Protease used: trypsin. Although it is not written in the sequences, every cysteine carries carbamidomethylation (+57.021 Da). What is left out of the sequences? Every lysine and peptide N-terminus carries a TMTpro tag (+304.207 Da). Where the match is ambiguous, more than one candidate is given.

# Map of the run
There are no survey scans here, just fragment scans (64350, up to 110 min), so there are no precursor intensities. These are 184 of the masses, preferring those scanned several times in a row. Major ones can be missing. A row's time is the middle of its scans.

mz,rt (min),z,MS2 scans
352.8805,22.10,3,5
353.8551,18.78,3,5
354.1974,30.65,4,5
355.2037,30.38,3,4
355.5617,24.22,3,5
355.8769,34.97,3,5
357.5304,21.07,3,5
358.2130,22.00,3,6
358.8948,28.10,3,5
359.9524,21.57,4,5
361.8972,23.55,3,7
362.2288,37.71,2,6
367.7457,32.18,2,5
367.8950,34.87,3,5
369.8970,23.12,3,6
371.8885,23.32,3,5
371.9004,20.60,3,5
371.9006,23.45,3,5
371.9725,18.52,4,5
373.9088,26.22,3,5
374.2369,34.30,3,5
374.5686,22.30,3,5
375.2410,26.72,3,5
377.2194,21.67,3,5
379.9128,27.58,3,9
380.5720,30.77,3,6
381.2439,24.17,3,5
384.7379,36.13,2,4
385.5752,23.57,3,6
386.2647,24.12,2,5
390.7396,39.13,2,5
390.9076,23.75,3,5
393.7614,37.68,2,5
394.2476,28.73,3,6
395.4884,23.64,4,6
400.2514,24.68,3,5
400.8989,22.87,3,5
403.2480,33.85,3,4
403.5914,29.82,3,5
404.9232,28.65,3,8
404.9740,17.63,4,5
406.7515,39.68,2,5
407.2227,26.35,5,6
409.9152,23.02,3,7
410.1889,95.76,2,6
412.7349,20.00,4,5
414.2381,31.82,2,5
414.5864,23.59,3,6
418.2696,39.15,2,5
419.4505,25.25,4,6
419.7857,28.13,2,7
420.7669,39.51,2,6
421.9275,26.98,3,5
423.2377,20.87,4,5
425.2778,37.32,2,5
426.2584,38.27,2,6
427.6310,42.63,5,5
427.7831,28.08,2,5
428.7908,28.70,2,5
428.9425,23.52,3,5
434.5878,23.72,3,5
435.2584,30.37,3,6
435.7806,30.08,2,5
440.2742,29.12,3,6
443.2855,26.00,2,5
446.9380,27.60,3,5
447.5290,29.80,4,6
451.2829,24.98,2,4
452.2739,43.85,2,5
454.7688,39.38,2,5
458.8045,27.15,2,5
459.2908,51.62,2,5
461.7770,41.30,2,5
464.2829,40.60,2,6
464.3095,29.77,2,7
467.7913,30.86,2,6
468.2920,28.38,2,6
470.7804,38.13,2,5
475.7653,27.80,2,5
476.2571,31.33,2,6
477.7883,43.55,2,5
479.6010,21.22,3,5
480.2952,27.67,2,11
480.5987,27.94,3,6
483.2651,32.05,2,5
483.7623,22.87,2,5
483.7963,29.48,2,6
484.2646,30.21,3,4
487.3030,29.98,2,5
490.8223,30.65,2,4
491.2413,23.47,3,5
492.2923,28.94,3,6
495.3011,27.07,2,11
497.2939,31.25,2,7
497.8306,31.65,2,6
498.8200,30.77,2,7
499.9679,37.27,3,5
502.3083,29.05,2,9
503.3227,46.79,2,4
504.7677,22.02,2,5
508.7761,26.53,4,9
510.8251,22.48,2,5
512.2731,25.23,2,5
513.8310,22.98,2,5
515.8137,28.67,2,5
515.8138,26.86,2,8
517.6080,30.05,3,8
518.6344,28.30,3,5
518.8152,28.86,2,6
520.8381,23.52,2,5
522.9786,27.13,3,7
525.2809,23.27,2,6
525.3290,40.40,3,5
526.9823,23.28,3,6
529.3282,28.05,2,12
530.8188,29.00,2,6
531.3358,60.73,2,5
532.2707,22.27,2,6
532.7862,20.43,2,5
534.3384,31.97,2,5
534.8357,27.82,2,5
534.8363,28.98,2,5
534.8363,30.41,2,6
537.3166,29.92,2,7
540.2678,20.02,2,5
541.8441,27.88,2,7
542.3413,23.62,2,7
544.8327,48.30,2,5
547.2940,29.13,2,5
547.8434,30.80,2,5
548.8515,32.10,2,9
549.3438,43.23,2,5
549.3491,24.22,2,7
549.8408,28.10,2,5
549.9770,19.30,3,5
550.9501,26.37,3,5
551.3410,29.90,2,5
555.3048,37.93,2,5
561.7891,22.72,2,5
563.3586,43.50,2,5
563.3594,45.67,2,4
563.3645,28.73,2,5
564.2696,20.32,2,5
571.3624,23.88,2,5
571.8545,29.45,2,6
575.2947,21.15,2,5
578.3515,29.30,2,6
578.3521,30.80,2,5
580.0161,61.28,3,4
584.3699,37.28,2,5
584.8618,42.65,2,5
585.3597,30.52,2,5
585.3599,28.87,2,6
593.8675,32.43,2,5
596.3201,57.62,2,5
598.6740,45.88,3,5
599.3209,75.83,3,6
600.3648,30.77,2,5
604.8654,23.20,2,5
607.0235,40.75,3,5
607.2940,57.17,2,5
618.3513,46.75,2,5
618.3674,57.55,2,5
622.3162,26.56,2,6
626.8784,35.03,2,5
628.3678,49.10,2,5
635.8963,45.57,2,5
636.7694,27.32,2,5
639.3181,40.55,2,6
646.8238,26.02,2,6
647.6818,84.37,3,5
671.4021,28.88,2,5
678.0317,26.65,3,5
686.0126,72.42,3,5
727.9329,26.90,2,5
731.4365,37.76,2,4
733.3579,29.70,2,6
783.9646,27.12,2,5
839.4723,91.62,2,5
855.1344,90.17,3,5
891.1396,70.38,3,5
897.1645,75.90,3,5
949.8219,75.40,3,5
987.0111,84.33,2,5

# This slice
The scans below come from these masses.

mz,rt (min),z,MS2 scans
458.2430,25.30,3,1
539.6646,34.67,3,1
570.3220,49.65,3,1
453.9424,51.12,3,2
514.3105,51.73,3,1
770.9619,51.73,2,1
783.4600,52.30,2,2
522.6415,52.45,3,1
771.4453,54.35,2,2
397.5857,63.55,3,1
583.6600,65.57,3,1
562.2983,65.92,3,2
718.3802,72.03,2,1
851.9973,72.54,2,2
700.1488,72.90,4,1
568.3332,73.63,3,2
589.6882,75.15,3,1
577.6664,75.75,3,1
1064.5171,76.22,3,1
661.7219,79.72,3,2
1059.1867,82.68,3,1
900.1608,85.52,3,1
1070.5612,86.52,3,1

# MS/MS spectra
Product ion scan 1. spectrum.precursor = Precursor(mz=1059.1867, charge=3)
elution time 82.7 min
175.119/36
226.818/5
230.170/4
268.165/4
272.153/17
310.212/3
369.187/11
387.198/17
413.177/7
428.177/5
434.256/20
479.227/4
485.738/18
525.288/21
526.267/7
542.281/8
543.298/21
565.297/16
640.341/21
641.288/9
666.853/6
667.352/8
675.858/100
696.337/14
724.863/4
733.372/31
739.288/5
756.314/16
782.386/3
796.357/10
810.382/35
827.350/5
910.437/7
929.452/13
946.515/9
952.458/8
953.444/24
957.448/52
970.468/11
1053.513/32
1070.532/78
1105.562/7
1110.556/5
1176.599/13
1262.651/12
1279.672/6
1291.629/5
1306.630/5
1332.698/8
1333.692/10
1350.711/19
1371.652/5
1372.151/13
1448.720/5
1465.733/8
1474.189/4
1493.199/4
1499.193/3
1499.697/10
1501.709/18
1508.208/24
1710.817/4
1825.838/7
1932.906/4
Peak identities: 175.119 y1+ +R | 387.198 y3+ +PD | 543.298 y4+ +R | 272.153 y4++ | 970.468 y8+ | 485.738 y8++ | 542.281 y9++ +L | 1279.672 y11+ +PV | 640.341 y11++ | 1350.711 y12+ +A | 675.858 y12++ | 1465.733 y13+ +D | 733.372 y13++ | 1053.513 y19++ | 1371.652 y24++ | 434.256 b1+ +E | 565.297 b2+ +M | 696.337 b3+ +M | 810.382 b4+ +N | 957.448 b5+ +F | 1070.532 b6+ +L | 1710.817 b12+ | 1825.838 b13+ +D | 369.187 y3-H2O+ | 525.288 y4-H2O+ | 526.267 y4-NH3+ | 952.458 y8-H2O+ | 953.444 y8-NH3+ | 1262.651 y11-NH3+ | 1332.698 y12-H2O+ | 1333.692 y12-NH3+ | 666.853 y12-H2O++ | 667.352 y12-NH3++ | 1448.720 y13-NH3+ | 724.863 y13-NH3++ | 782.386 a4+ | 929.452 a5+ | 268.165 internal APV | 310.212 internal PVL | 413.177 internal PSNN | 428.177 internal PTND | 641.288 internal PSNNLD | 1372.151 y24++ isotope
Possible sequences:
  EMMNFLPSNNLDDAPVLPTNDRPDR (99%)

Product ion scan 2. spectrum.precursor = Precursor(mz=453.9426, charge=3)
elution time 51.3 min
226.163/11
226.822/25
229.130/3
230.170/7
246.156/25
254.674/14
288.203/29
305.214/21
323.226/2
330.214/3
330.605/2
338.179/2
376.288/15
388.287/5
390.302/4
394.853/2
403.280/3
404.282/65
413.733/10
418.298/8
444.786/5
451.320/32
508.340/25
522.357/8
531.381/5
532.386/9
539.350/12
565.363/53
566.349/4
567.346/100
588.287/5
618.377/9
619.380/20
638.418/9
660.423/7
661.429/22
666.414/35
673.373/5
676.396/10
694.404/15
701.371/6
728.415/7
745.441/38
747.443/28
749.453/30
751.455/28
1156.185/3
Peak identities: 451.320 y1+ +K | 226.163 y1++ | 508.340 y2+ +G | 254.674 y2++ | 565.363 y3+ +G | 694.404 y4+ +E | 404.282 b1+ +V | 567.346 b2+ +Y | 666.414 b3+ +V | 676.396 y4-H2O+ | 376.288 a1+ | 539.350 a2+ | 638.418 a3+ | 305.214 intact tag
Possible sequences:
  VYVEGGK (98%)

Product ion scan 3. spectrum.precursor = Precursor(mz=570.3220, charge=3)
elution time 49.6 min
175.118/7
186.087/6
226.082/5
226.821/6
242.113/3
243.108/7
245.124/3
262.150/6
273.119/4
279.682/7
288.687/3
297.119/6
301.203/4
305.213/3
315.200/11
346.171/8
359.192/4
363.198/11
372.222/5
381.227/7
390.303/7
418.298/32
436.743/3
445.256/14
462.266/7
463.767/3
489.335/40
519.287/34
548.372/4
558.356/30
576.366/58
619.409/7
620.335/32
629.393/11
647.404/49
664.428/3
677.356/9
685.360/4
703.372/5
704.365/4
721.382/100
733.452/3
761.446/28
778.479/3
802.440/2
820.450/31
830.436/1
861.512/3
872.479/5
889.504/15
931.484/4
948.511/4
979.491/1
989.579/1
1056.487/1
Peak identities: 175.118 y1+ +R | 262.150 y2+ +S | 363.198 y3+ +T | 462.266 y4+ +V | 519.287 y5+ +G | 620.335 y6+ +T | 721.382 y7+ +T | 820.450 y8+ +V | 948.511 y9+ +Q | 418.298 b1+ +I | 489.335 b2+ +A | 576.366 b3+ +S | 647.404 b4+ +A | 761.446 b5+ +N | 889.504 b6+ +Q | 245.124 y2-NH3+ | 346.171 y3-NH3+ | 703.372 y7-H2O+ | 802.440 y8-H2O+ | 931.484 y9-NH3+ | 558.356 b3-H2O+ | 629.393 b4-H2O+ | 872.479 b6-NH3+ | 390.303 a1+ | 548.372 a3+ | 619.409 a4+ | 733.452 a5+ | 861.512 a6+ | 186.087 internal AN | 243.108 internal NQ | 273.119 internal SAN | 359.192 internal VTTG | 305.213 intact tag
Possible sequences:
  IASANQVTTGVTSR (99%)

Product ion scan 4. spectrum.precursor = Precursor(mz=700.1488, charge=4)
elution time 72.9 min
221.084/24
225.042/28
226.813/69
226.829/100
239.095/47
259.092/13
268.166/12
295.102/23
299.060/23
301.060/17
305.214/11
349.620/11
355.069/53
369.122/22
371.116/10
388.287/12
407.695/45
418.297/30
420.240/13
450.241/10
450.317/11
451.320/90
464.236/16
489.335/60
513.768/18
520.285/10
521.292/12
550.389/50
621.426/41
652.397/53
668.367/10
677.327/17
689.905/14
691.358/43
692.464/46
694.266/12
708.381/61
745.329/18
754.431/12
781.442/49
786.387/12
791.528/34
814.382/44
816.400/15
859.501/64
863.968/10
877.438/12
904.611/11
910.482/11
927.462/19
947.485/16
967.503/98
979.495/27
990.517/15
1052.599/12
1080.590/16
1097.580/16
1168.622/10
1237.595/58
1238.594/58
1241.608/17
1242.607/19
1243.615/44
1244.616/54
Peak identities: 451.320 y1+ +K | 550.389 y2+ +V | 621.426 y3+ +A | 692.464 y4+ +A | 791.528 y5+ +V | 904.611 y6+ +I | 689.905 y10++ | 754.431 y11++ +E | 859.501 y13++ +PL | 418.297 b1+ +I | 489.335 b2+ +A | 652.397 b3+ +Y | 781.442 b4+ +E | 910.482 b5+ +E | 967.503 b6+ +G | 1080.590 b7+ +L | 947.485 b14++ | 1052.599 a7+ | 268.166 internal GLP | 677.327 internal PLEAHE | 305.214 intact tag
Possible sequences:
  IAYEEGLPLEAHEHIVAAVK (99%)
Another precursor seems to contribute: DVGDWLYAR, charge 2, m/z 699.87; its peaks: 691.358 b4+ | 708.381 y5+ | 877.438 b5+ | 979.495 y8+ | 990.517 b6+

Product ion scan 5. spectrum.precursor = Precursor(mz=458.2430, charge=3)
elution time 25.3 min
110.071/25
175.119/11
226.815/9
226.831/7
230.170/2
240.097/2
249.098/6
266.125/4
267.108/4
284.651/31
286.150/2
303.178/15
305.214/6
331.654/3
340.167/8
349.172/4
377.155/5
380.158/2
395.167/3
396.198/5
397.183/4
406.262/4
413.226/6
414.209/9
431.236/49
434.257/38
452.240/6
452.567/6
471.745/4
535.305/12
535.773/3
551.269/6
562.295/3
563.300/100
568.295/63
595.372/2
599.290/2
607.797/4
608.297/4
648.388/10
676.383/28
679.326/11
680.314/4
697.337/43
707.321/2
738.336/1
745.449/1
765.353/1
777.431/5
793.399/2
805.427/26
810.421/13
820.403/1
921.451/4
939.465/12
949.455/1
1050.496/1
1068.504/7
Peak identities: 175.119 y1+ +R | 303.178 y2+ +Q | 431.236 y3+ +Q | 568.295 y4+ +H | 284.651 y4++ | 697.337 y5+ +E | 349.172 y5++ | 810.421 y6+ +I | 939.465 y7+ +E | 434.257 b1+ +E | 563.300 b2+ +E | 676.383 b3+ +I | 805.427 b4+ +E | 471.745 b5++ +H | 535.773 b6++ +Q | 286.150 y2-NH3+ | 413.226 y3-H2O+ | 414.209 y3-NH3+ | 551.269 y4-NH3+ | 679.326 y5-H2O+ | 680.314 y5-NH3+ | 340.167 y5-H2O++ | 793.399 y6-NH3+ | 921.451 y7-H2O+ | 406.262 a1+ | 535.305 a2+ | 648.388 a3+ | 777.431 a4+ | 452.240 parent-H2O+++ | 452.567 parent-NH3+++ | 249.098 internal EH-H2O | 266.125 internal HQ | 267.108 internal EH | 377.155 internal EHQ-H2O | 395.167 internal EHQ | 110.071 H immonium | 305.214 intact tag
Possible sequences:
  EEIEHQQR (75%)
  EELEHQQR (20%)
Leucine and isoleucine cannot be told apart here.

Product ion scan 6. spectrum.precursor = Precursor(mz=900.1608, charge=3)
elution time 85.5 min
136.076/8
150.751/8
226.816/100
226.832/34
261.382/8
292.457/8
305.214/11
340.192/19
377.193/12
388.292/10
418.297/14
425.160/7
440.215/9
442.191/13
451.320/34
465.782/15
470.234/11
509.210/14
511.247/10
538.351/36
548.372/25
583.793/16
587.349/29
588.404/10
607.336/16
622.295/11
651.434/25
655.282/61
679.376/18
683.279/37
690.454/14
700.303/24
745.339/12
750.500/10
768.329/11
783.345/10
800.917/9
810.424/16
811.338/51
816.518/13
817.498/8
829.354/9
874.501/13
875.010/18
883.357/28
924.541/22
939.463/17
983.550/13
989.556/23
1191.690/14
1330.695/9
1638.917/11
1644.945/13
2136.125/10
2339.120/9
Peak identities: 451.320 y1+ +K | 538.351 y2+ +S | 651.434 y3+ +I | 750.500 y4+ +V | 1191.690 y8+ | 418.297 b1+ +I | 679.376 b3+ +NM[Oxidation] | 810.424 b4+ +M | 939.463 b5+ +E | 587.349 y8-H2O++ | 1330.695 b9-CH4SO+ | 442.191 internal PSQE | 305.214 intact tag
Possible sequences:
  INM[Oxidation]MEQVLDIPSQEVISK (99%)

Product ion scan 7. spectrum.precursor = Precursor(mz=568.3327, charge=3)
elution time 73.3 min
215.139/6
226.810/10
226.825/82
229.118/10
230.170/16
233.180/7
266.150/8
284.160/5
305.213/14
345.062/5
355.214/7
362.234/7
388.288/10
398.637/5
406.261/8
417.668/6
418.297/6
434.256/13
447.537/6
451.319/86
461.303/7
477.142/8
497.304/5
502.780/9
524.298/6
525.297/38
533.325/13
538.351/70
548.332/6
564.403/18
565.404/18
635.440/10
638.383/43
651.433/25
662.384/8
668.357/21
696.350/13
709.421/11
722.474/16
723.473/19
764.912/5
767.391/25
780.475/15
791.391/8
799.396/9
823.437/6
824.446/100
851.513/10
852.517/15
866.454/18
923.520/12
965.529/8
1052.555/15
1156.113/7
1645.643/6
Peak identities: 451.319 y1+ +K | 538.351 y2+ +S | 651.433 y3+ +L | 780.475 y4+ +E | 362.234 b1+ +G | 525.297 b2+ +Y | 638.383 b3+ +L | 709.421 b4+ +A | 824.446 b5+ +D | 923.520 b6+ +V | 1052.555 b7+ +E | 524.298 y7-H2O++ | 662.384 y9-H2O++ | 497.304 a2+ | 229.118 internal VE | 305.213 intact tag
Possible sequences:
  GYLADVELSK (99%)

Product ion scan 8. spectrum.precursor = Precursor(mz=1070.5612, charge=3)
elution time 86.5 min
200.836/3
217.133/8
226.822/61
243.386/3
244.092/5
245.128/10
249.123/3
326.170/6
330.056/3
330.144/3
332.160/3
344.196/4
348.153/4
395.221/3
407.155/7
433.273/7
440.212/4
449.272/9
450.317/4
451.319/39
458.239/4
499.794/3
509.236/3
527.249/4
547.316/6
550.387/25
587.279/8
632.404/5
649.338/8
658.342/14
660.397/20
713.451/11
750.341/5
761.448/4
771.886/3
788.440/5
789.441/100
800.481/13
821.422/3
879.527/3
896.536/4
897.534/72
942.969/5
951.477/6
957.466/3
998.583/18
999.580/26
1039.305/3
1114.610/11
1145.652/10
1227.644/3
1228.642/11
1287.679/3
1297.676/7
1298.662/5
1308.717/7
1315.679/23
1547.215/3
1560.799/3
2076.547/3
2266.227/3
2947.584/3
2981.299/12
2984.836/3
Peak identities: 451.319 y1+ +K | 550.387 y2+ +V | 713.451 y3+ +Y | 800.481 y4+ +S | 897.534 y5+ +P | 449.272 y5++ | 998.583 y6+ +T | 499.794 y6++ | 1145.652 y7+ +F | 1308.717 y8+ +Y | 433.273 b1+ +Q | 547.316 b2+ +N | 660.397 b3+ +L | 789.441 b4+ +E | 999.580 b6+ +PL | 1114.610 b7+ +D | 1228.642 b8+ +N | 1315.679 b9+ +S | 879.527 y5-H2O+ | 1297.676 b9-H2O+ | 1298.662 b9-NH3+ | 632.404 a3+ | 761.448 a4+ | 1287.679 a9+ | 217.133 internal PF-CO | 244.092 internal NE | 245.128 internal PF | 249.123 internal FT | 326.170 internal PLD | 330.144 internal PSY-H2O | 332.160 internal SPF | 344.196 internal PFV | 348.153 internal PSY | 407.155 internal NEY | 440.212 internal PLDN | 458.239 internal PFVN | 509.236 internal YFTP | 527.249 internal PLDNS | 587.279 internal PFVNE | 750.341 internal PFVNEY
Possible sequences:
  QNLEPLDNSPFVNEYFTPSYVK (99%)

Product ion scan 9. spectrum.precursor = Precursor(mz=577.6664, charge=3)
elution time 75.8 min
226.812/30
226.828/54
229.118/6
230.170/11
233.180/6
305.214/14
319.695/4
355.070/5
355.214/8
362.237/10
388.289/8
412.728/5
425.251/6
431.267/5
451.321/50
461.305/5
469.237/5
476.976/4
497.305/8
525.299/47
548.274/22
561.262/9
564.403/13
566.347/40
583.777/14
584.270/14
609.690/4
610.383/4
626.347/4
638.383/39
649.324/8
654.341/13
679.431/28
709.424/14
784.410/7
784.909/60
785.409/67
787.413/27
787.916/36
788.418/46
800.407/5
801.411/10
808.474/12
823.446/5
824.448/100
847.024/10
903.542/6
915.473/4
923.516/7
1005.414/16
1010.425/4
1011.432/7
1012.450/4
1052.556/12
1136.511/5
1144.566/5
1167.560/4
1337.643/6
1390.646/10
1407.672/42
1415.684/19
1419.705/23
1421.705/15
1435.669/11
Relative to scan 7, the neutral mass is about 28.00 Da heavier. Recurring here: scan 7's b1+, b2+, b3+, b4+, b5+, b6+, b7+ and y1+. Moved by the same mass: that scan's y2+ to 566.347, y3+ to 679.431, y4+ to 808.474.
Peak identities: 451.321 y1+ +K | 566.347 y2+ +S[Formyl] | 679.431 y3+ +L | 808.474 y4+ +E | 362.237 b1+ +G | 525.299 b2+ +Y | 638.383 b3+ +L | 709.424 b4+ +A | 824.448 b5+ +D | 923.516 b6+ +V | 1052.556 b7+ +E | 497.305 a2+ | 610.383 a3+ | 305.214 intact tag
Possible sequences:
  GYLADVELS[Formyl]K (90%)

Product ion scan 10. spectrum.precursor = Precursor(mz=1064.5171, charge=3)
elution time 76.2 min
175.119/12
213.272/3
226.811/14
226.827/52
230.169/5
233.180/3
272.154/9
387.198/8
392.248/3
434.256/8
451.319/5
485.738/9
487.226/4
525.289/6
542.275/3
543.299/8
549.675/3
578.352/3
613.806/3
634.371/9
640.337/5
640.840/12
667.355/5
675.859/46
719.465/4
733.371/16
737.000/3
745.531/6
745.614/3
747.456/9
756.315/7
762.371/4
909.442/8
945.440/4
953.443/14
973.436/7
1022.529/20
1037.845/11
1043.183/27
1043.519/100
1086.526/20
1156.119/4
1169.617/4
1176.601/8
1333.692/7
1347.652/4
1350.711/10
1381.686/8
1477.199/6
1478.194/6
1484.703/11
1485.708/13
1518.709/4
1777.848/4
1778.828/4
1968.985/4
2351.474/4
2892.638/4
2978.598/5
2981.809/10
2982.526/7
Compared with scan 1, the neutral mass is about 15.99 Da heavier. The peaks in common include that scan's y4+, y4++, y8++, y9++, y11++, y12+, y12++ and y13++. Shifted by that mass: scan 1's b5+ to 973.436, b6+ to 1086.526.
Peak identities: 175.119 y1+ +R | 387.198 y3+ +PD | 543.299 y4+ +R | 272.154 y4++ | 485.738 y8++ | 542.275 y9++ +L | 640.337 y11++ +PV | 1350.711 y12+ +A | 675.859 y12++ | 733.371 y13++ +D | 434.256 b1+ +E | 973.436 b5+ | 1086.526 b6+ +L | 525.289 y4-H2O+ | 953.443 y8-NH3+ | 1333.692 y12-NH3+ | 762.371 b4-CH4SO+ | 909.442 b5-CH4SO+ | 1022.529 b6-CH4SO+ | 1043.183 parent-CH4SO+++ | 487.226 internal TNDR
Possible sequences:
  EMM[Oxidation]NFLPSNNLDDAPVLPTNDRPDR (55%)
  EM[Oxidation]MNFLPSNNLDDAPVLPTNDRPDR (30%)
Too few site-determining ions to place the modification firmly.

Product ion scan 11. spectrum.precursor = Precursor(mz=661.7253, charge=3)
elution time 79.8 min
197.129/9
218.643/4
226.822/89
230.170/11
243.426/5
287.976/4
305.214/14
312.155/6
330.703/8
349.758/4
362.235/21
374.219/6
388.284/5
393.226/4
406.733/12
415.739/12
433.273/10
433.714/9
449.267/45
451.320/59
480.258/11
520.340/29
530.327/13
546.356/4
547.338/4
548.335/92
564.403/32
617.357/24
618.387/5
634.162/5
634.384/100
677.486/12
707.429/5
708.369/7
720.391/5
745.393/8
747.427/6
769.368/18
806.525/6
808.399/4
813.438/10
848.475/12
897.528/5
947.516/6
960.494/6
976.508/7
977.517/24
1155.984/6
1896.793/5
Peak identities: 451.320 y1+ +K | 564.403 y2+ +I | 677.486 y3+ +L | 806.525 y4+ +E | 433.273 b1+ +Q | 546.356 b2+ +L | 747.427 b4+ +NS | 848.475 b5+ +T | 977.517 b6+ +E | 960.494 b6-NH3+ | 305.214 intact tag
Possible sequences:
  QLNSTEISELIK (99%)

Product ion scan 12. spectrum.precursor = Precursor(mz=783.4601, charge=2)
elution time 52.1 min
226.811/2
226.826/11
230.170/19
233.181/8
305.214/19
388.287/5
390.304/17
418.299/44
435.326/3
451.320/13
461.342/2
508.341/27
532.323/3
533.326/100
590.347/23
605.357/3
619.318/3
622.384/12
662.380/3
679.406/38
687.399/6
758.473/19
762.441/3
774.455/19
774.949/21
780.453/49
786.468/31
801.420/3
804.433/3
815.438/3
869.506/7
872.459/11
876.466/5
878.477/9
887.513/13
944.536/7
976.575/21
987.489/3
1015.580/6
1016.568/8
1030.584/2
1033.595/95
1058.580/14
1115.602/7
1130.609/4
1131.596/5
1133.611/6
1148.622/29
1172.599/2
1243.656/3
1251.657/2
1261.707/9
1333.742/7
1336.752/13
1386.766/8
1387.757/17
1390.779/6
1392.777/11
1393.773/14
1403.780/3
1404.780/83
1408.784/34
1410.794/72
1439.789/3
Peak identities: 451.320 y1+ +K | 508.341 y2+ +G | 622.384 y3+ +N | 679.406 y4+ +G | 780.453 y5+ +T | 976.575 y7+ +PV | 1033.595 y8+ +G | 1148.622 y9+ +D | 418.299 b1+ +L | 533.326 b2+ +D | 590.347 b3+ +G | 687.399 b4+ +P | 786.468 b5+ +V | 887.513 b6+ +T | 944.536 b7+ +G | 1058.580 b8+ +N | 1115.602 b9+ +G | 605.357 y3-NH3+ | 662.380 y4-NH3+ | 762.441 y5-H2O+ | 1015.580 y8-H2O+ | 1016.568 y8-NH3+ | 1130.609 y9-H2O+ | 1131.596 y9-NH3+ | 869.506 b6-H2O+ | 390.304 a1+ | 758.473 a5+ | 1030.584 a8+ | 774.455 parent-H2O++ | 774.949 parent-NH3++ | 305.214 intact tag
Possible sequences:
  LDGPVTGNGK (99%)

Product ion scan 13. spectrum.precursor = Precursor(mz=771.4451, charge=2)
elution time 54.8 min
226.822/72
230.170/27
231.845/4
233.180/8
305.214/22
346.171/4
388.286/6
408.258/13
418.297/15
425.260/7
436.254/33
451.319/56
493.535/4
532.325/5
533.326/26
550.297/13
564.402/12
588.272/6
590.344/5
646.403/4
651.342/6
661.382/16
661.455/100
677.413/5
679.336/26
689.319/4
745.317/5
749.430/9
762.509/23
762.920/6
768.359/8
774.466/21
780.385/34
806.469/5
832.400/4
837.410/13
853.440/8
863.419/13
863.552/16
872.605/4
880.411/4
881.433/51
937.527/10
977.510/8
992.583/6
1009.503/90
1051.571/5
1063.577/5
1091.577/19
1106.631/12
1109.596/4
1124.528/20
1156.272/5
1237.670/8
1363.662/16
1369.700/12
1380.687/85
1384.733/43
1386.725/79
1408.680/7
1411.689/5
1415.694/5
Peak identities: 451.319 y1+ +K | 564.402 y2+ +L | 661.455 y3+ +P | 762.509 y4+ +T | 863.552 y5+ +T | 992.583 y6+ +E | 1106.631 y7+ +N | 436.254 b1+ +M | 550.297 b2+ +N | 679.336 b3+ +E | 780.385 b4+ +T | 881.433 b5+ +T | 1091.577 b7+ +PL | 863.419 b5-H2O+ | 408.258 a1+ | 651.342 a3+ | 853.440 a5+ | 1063.577 a7+ | 305.214 intact tag
Possible sequences:
  MNETTPLK (99%)
Another precursor seems to contribute: LDGALYNQSTR, charge 2, m/z 771.41; its peaks: 533.326 b2+ | 590.344 b3+ | 661.382 b4+ | 768.359 y6+ | 774.466 b5+ | 937.527 b6+ | 1009.503 y9+ | 1051.571 b7+ | 1124.528 y10+

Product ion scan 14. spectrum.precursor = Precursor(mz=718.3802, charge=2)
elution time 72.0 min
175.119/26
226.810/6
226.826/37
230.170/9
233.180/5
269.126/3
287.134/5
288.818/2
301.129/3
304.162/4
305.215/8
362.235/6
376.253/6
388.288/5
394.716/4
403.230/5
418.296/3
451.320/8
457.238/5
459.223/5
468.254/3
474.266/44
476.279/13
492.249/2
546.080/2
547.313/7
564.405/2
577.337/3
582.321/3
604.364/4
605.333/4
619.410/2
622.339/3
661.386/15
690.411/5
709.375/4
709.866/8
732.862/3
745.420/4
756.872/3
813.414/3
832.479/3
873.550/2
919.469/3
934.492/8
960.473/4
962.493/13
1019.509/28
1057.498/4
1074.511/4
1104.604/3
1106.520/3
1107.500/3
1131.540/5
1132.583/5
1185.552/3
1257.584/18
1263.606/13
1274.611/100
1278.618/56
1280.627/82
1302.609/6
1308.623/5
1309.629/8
Peak identities: 175.119 y1+ +R | 304.162 y2+ +E | 474.266 y4+ +GL | 813.414 y7+ +D[Dehydrated]LE | 960.473 y8+ +F | 1074.511 y9+ +N | 362.235 b1+ +G | 476.279 b2+ +N | 962.493 b6+ | 1019.509 b7+ +G | 1132.583 b8+ +L | 287.134 y2-NH3+ | 457.238 y4-NH3+ | 1057.498 y9-NH3+ | 605.333 b3-H2O+ | 934.492 a6+ | 1104.604 a8+ | 709.375 parent-H2O++ | 709.866 parent-NH3++ | 305.215 intact tag
Possible sequences:
  GNFD[Dehydrated]LEGLER (50%)
  GNFDLE[Dehydrated]GLER (30%)
Too few site-determining ions to place the modification firmly.

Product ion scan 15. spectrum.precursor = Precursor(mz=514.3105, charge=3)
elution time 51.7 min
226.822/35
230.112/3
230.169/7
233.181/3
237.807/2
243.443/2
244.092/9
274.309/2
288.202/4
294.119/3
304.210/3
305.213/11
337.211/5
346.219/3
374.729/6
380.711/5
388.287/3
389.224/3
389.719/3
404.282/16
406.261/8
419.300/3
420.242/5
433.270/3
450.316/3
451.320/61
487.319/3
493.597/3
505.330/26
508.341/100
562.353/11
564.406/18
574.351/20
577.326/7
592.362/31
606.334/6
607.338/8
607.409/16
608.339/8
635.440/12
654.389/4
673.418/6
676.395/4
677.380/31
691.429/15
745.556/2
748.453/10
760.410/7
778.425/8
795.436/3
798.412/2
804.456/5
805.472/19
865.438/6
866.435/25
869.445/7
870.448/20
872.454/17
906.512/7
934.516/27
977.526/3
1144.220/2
Peak identities: 451.320 y1+ +K | 508.341 y2+ +G | 607.409 y3+ +V | 304.210 y3++ | 406.261 b1+ +T | 505.330 b2+ +V | 592.362 b3+ +S | 691.429 b4+ +V | 748.453 b5+ +G | 805.472 b6+ +G | 934.516 b7+ +E | 487.319 b2-H2O+ | 574.351 b3-H2O+ | 673.418 b4-H2O+ | 244.092 internal GGE | 305.213 intact tag
Possible sequences:
  TVSVGGEVGK (99%)

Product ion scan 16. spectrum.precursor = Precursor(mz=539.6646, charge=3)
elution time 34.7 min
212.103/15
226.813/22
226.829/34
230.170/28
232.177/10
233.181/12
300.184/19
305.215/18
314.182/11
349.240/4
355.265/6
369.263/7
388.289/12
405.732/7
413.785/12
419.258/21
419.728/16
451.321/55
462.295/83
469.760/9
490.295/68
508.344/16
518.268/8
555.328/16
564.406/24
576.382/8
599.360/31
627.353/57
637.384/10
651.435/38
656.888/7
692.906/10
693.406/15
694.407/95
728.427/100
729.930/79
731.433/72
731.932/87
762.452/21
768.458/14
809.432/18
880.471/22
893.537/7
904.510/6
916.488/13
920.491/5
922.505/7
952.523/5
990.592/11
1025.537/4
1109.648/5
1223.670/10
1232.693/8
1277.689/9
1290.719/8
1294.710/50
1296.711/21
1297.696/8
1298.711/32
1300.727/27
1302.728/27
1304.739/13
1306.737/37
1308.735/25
Peak identities: 451.321 y1+ +K | 508.344 y2+ +G | 637.384 y3+ +E | 694.407 y4+ +G | 809.432 y5+ +N[Deamidated] | 880.471 y6+ +A | 369.263 b1++ +K | 462.295 b3++ +AN[Deamidated] | 1109.648 b5+ +GE | 555.328 b5++ | 305.215 intact tag
Possible sequences:
  KAN[Deamidated]GEGK (99%)

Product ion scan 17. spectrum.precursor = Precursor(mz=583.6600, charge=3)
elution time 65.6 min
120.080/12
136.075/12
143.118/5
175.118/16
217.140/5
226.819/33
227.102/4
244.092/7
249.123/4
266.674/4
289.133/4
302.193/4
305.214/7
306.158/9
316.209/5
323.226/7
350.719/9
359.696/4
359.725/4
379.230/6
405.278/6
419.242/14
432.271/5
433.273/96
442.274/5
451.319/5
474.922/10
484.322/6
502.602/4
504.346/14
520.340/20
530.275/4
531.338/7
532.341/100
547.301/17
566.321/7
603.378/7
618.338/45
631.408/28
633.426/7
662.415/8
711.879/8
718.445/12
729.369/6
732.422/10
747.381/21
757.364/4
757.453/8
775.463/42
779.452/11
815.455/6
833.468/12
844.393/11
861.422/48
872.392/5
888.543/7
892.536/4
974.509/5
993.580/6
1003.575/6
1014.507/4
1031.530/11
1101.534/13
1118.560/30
Peak identities: 175.118 y1+ +R | 306.158 y2+ +M | 419.242 y3+ +L | 547.301 y4+ +Q | 618.338 y5+ +A | 747.381 y6+ +E | 861.422 y7+ +N | 974.509 y8+ +L | 1031.530 y9+ +G | 1118.560 y10+ +S | 433.273 b1+ +Q | 532.341 b2+ +V | 631.408 b3+ +V | 718.445 b4+ +S | 775.463 b5+ +G | 888.543 b6+ +L | 289.133 y2-NH3+ | 530.275 y4-NH3+ | 729.369 y6-H2O+ | 844.393 y7-NH3+ | 1014.507 y9-NH3+ | 1101.534 y10-NH3+ | 757.453 b5-H2O+ | 405.278 a1+ | 504.346 a2+ | 244.092 internal NE | 305.214 intact tag
Possible sequences:
  QVVSGLNEAQLMR (99%)

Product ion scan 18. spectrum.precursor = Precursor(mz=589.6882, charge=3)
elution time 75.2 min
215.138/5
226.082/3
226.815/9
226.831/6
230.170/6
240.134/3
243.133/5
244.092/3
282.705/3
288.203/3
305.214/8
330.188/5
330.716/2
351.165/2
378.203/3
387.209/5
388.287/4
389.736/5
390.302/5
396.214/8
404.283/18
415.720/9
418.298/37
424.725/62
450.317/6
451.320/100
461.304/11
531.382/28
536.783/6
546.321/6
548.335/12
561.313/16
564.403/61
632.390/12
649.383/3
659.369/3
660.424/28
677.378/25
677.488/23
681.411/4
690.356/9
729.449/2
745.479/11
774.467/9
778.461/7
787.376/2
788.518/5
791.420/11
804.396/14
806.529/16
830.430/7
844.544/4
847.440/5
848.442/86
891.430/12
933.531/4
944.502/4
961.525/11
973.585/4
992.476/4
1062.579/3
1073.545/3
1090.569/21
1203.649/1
Peak identities: 451.320 y1+ +K | 564.403 y2+ +L | 282.705 y2++ | 677.488 y3+ +L | 806.529 y4+ +E | 404.283 b1+ +V | 461.304 b2+ +G | 548.335 b3+ +S | 677.378 b4+ +E | 791.420 b5+ +N | 848.442 b6+ +G | 961.525 b7+ +L | 1090.569 b8+ +E | 1203.649 b9+ +L | 788.518 y4-H2O+ | 659.369 b4-H2O+ | 830.430 b6-H2O+ | 944.502 b7-NH3+ | 1073.545 b8-NH3+ | 649.383 a4+ | 933.531 a7+ | 1062.579 a8+ | 215.138 internal LE-CO | 226.082 internal EN-H2O | 243.133 internal LE | 244.092 internal EN | 305.214 intact tag
Possible sequences:
  VGSENGLELLK (99%)
Another precursor seems to contribute: LLENTSNESWLR, charge 3, m/z 589.32; its peaks: 288.203 y2+ | 531.382 b2+ | 561.313 y4+ | 660.424 b3+ | 690.356 y5+ | 774.467 b4+ | 804.396 y6+ | 891.430 y7+ | 992.476 y8+

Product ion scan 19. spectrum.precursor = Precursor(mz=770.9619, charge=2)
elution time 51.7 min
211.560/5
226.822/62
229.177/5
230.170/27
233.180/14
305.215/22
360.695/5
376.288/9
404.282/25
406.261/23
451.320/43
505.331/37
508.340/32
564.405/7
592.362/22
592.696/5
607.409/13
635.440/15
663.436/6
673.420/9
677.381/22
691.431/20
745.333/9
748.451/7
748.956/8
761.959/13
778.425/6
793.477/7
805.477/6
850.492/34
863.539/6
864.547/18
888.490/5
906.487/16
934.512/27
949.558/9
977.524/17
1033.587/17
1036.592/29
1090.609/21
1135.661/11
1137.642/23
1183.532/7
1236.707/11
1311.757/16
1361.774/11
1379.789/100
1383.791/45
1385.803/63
Same neutral mass as scan 15, in a different charge state and at about the same time. The peaks in common include that scan's b3+, b4+, b5+, b6+, b7+, y1+, y2+ and y3+.
Peak identities: 451.320 y1+ +K | 508.340 y2+ +G | 607.409 y3+ +V | 793.477 y5+ +GE | 850.492 y6+ +G | 949.558 y7+ +V | 1036.592 y8+ +S | 1135.661 y9+ +V | 406.261 b1+ +T | 505.331 b2+ +V | 592.362 b3+ +S | 691.431 b4+ +V | 748.451 b5+ +G | 805.477 b6+ +G | 934.512 b7+ +E | 1033.587 b8+ +V | 1090.609 b9+ +G | 673.420 b4-H2O+ | 663.436 a4+ | 761.959 parent-H2O++ | 305.215 intact tag
Possible sequences:
  TVSVGGEVGK (99%)

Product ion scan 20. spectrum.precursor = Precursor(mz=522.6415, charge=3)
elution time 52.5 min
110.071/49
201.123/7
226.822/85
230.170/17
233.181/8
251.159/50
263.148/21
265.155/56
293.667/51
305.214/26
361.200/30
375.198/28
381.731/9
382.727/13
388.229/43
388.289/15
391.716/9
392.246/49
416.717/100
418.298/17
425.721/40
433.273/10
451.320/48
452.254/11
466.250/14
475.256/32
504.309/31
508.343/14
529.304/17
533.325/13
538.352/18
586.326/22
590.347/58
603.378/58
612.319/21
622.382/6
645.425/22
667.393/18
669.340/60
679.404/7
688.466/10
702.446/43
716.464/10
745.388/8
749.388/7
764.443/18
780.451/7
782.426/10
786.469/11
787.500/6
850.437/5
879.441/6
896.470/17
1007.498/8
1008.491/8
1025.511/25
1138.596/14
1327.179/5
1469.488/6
The same neutral mass as scan 12, at another charge and at about the same time. Recurring here: scan 12's b2+, b3+, b5+, y1+, y2+, y3+, y4+ and y5+.
Peak identities: 451.320 y1+ +K | 508.343 y2+ +G | 622.382 y3+ +N | 679.404 y4+ +G | 780.451 y5+ +T | 418.298 b1+ +L | 533.325 b2+ +D | 590.347 b3+ +G | 786.469 b5+ +PV | 305.214 intact tag
Possible sequences:
  LDGPVTGNGK (90%)
Another precursor seems to contribute: SHGYTVIENLGSHGVGR, charge 4, m/z 522.53; its peaks: 388.229 y4+ | 529.304 b2+ | 586.326 b3+ | 612.319 y6+ | 669.340 y7+ | 749.388 b4+ | 782.426 y8+ | 850.437 b5+ | 896.470 y9+ | 1025.511 y10+ | 1138.596 y11+

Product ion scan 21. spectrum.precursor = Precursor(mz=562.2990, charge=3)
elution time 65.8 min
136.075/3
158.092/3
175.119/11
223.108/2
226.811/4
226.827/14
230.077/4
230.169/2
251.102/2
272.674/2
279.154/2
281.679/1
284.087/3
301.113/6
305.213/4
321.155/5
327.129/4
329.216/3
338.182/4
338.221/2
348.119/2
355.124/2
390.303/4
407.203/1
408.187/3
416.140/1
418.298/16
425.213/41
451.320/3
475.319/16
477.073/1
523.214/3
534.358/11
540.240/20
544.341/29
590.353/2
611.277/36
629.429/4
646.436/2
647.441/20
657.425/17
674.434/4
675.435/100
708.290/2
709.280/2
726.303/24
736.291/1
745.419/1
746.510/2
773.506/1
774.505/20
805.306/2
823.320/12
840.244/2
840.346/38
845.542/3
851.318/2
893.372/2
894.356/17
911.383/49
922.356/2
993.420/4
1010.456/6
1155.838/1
Peak identities: 175.119 y1+ +R | 338.182 y2+ +Y | 425.213 y3+ +S | 540.240 y4+ +D | 611.277 y5+ +A | 726.303 y6+ +D | 840.346 y7+ +N | 911.383 y8+ +A | 1010.456 y9+ +V | 418.298 b1+ +I | 475.319 b2+ +G | 675.435 b4+ +SL | 774.505 b5+ +V | 845.542 b6+ +A | 158.092 y1-NH3+ | 321.155 y2-NH3+ | 407.203 y3-H2O+ | 408.187 y3-NH3+ | 523.214 y4-NH3+ | 708.290 y6-H2O+ | 709.280 y6-NH3+ | 823.320 y7-NH3+ | 893.372 y8-H2O+ | 894.356 y8-NH3+ | 993.420 y9-NH3+ | 544.341 b3-H2O+ | 657.425 b4-H2O+ | 390.303 a1+ | 534.358 a3+ | 647.441 a4+ | 746.510 a5+ | 223.108 internal SY-CO | 230.077 internal ND | 251.102 internal SY | 301.113 internal AND | 416.140 internal NDAD | 136.075 Y immonium | 305.213 intact tag
Possible sequences:
  IGSLVANDADSYR (99%)

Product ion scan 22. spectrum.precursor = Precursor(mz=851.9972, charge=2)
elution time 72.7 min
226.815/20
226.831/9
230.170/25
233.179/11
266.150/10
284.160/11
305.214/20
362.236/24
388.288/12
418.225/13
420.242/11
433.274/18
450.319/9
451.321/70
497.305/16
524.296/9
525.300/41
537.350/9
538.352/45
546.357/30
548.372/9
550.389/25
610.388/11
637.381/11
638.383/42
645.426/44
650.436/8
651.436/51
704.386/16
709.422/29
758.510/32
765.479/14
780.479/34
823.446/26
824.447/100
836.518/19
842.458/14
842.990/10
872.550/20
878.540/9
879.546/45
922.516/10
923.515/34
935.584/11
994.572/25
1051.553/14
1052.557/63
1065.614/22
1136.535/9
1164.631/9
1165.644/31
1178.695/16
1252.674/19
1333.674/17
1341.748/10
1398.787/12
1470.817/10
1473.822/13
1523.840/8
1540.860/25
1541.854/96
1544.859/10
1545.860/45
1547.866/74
The same neutral mass as scan 7, in a different charge state. Recurring here: that scan's b4+, b5+, b6+, b7+, y1+, y2+, y3+ and y4+.
Peak identities: 451.321 y1+ +K | 538.352 y2+ +S | 651.436 y3+ +L | 780.479 y4+ +E | 879.546 y5+ +V | 994.572 y6+ +D | 1065.614 y7+ +A | 1178.695 y8+ +L | 1341.748 y9+ +Y | 362.236 b1+ +G | 525.300 b2+ +Y | 638.383 b3+ +L | 709.422 b4+ +A | 824.447 b5+ +D | 923.515 b6+ +V | 1052.557 b7+ +E | 1165.644 b8+ +L | 1252.674 b9+ +S | 497.305 a2+ | 610.388 a3+ | 842.990 parent-H2O++ | 305.214 intact tag
Possible sequences:
  GYLADVELSK (99%)

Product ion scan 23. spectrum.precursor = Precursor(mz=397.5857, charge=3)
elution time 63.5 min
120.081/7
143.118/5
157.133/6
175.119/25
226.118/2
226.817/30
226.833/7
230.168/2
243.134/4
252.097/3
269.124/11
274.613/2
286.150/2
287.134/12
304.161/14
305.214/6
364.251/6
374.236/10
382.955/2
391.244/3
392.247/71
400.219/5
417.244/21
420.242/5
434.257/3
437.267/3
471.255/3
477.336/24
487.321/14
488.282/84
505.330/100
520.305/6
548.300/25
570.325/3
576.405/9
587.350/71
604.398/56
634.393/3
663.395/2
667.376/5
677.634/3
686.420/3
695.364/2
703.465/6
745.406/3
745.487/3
Peak identities: 175.119 y1+ +R | 304.161 y2+ +E | 417.244 y3+ +I | 488.282 y4+ +A | 587.350 y5+ +V | 686.420 y6+ +V | 392.247 b1+ +S | 505.330 b2+ +I | 604.398 b3+ +V | 703.465 b4+ +V | 286.150 y2-H2O+ | 287.134 y2-NH3+ | 400.219 y3-NH3+ | 471.255 y4-NH3+ | 570.325 y5-NH3+ | 487.321 b2-H2O+ | 364.251 a1+ | 477.336 a2+ | 576.405 a3+ | 243.134 internal IE | 305.214 intact tag
Possible sequences:
  SIVVAIER (99%)

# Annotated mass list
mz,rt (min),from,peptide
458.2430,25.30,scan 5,EEIEHQQR (I or L uncertain)
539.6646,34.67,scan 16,KAN[Deamidated]GEGK
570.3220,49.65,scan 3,IASANQVTTGVTSR
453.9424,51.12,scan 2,VYVEGGK
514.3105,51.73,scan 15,TVSVGGEVGK
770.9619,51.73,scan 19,TVSVGGEVGK
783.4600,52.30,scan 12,LDGPVTGNGK
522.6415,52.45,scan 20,LDGPVTGNGK
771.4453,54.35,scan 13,MNETTPLK
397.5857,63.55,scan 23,SIVVAIER
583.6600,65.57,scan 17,QVVSGLNEAQLMR
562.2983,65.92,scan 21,IGSLVANDADSYR
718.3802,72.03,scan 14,GNFD[Dehydrated]LEGLER (uncertain)
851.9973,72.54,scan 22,GYLADVELSK
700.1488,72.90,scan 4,IAYEEGLPLEAHEHIVAAVK
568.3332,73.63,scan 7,GYLADVELSK
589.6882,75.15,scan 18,VGSENGLELLK
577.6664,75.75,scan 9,GYLADVELS[Formyl]K
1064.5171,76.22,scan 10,EMM[Oxidation]NFLPSNNLDDAPVLPTNDRPDR (site uncertain)
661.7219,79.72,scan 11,QLNSTEISELIK
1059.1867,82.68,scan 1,EMMNFLPSNNLDDAPVLPTNDRPDR
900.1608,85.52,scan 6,INM[Oxidation]MEQVLDIPSQEVISK
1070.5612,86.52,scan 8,QNLEPLDNSPFVNEYFTPSYVK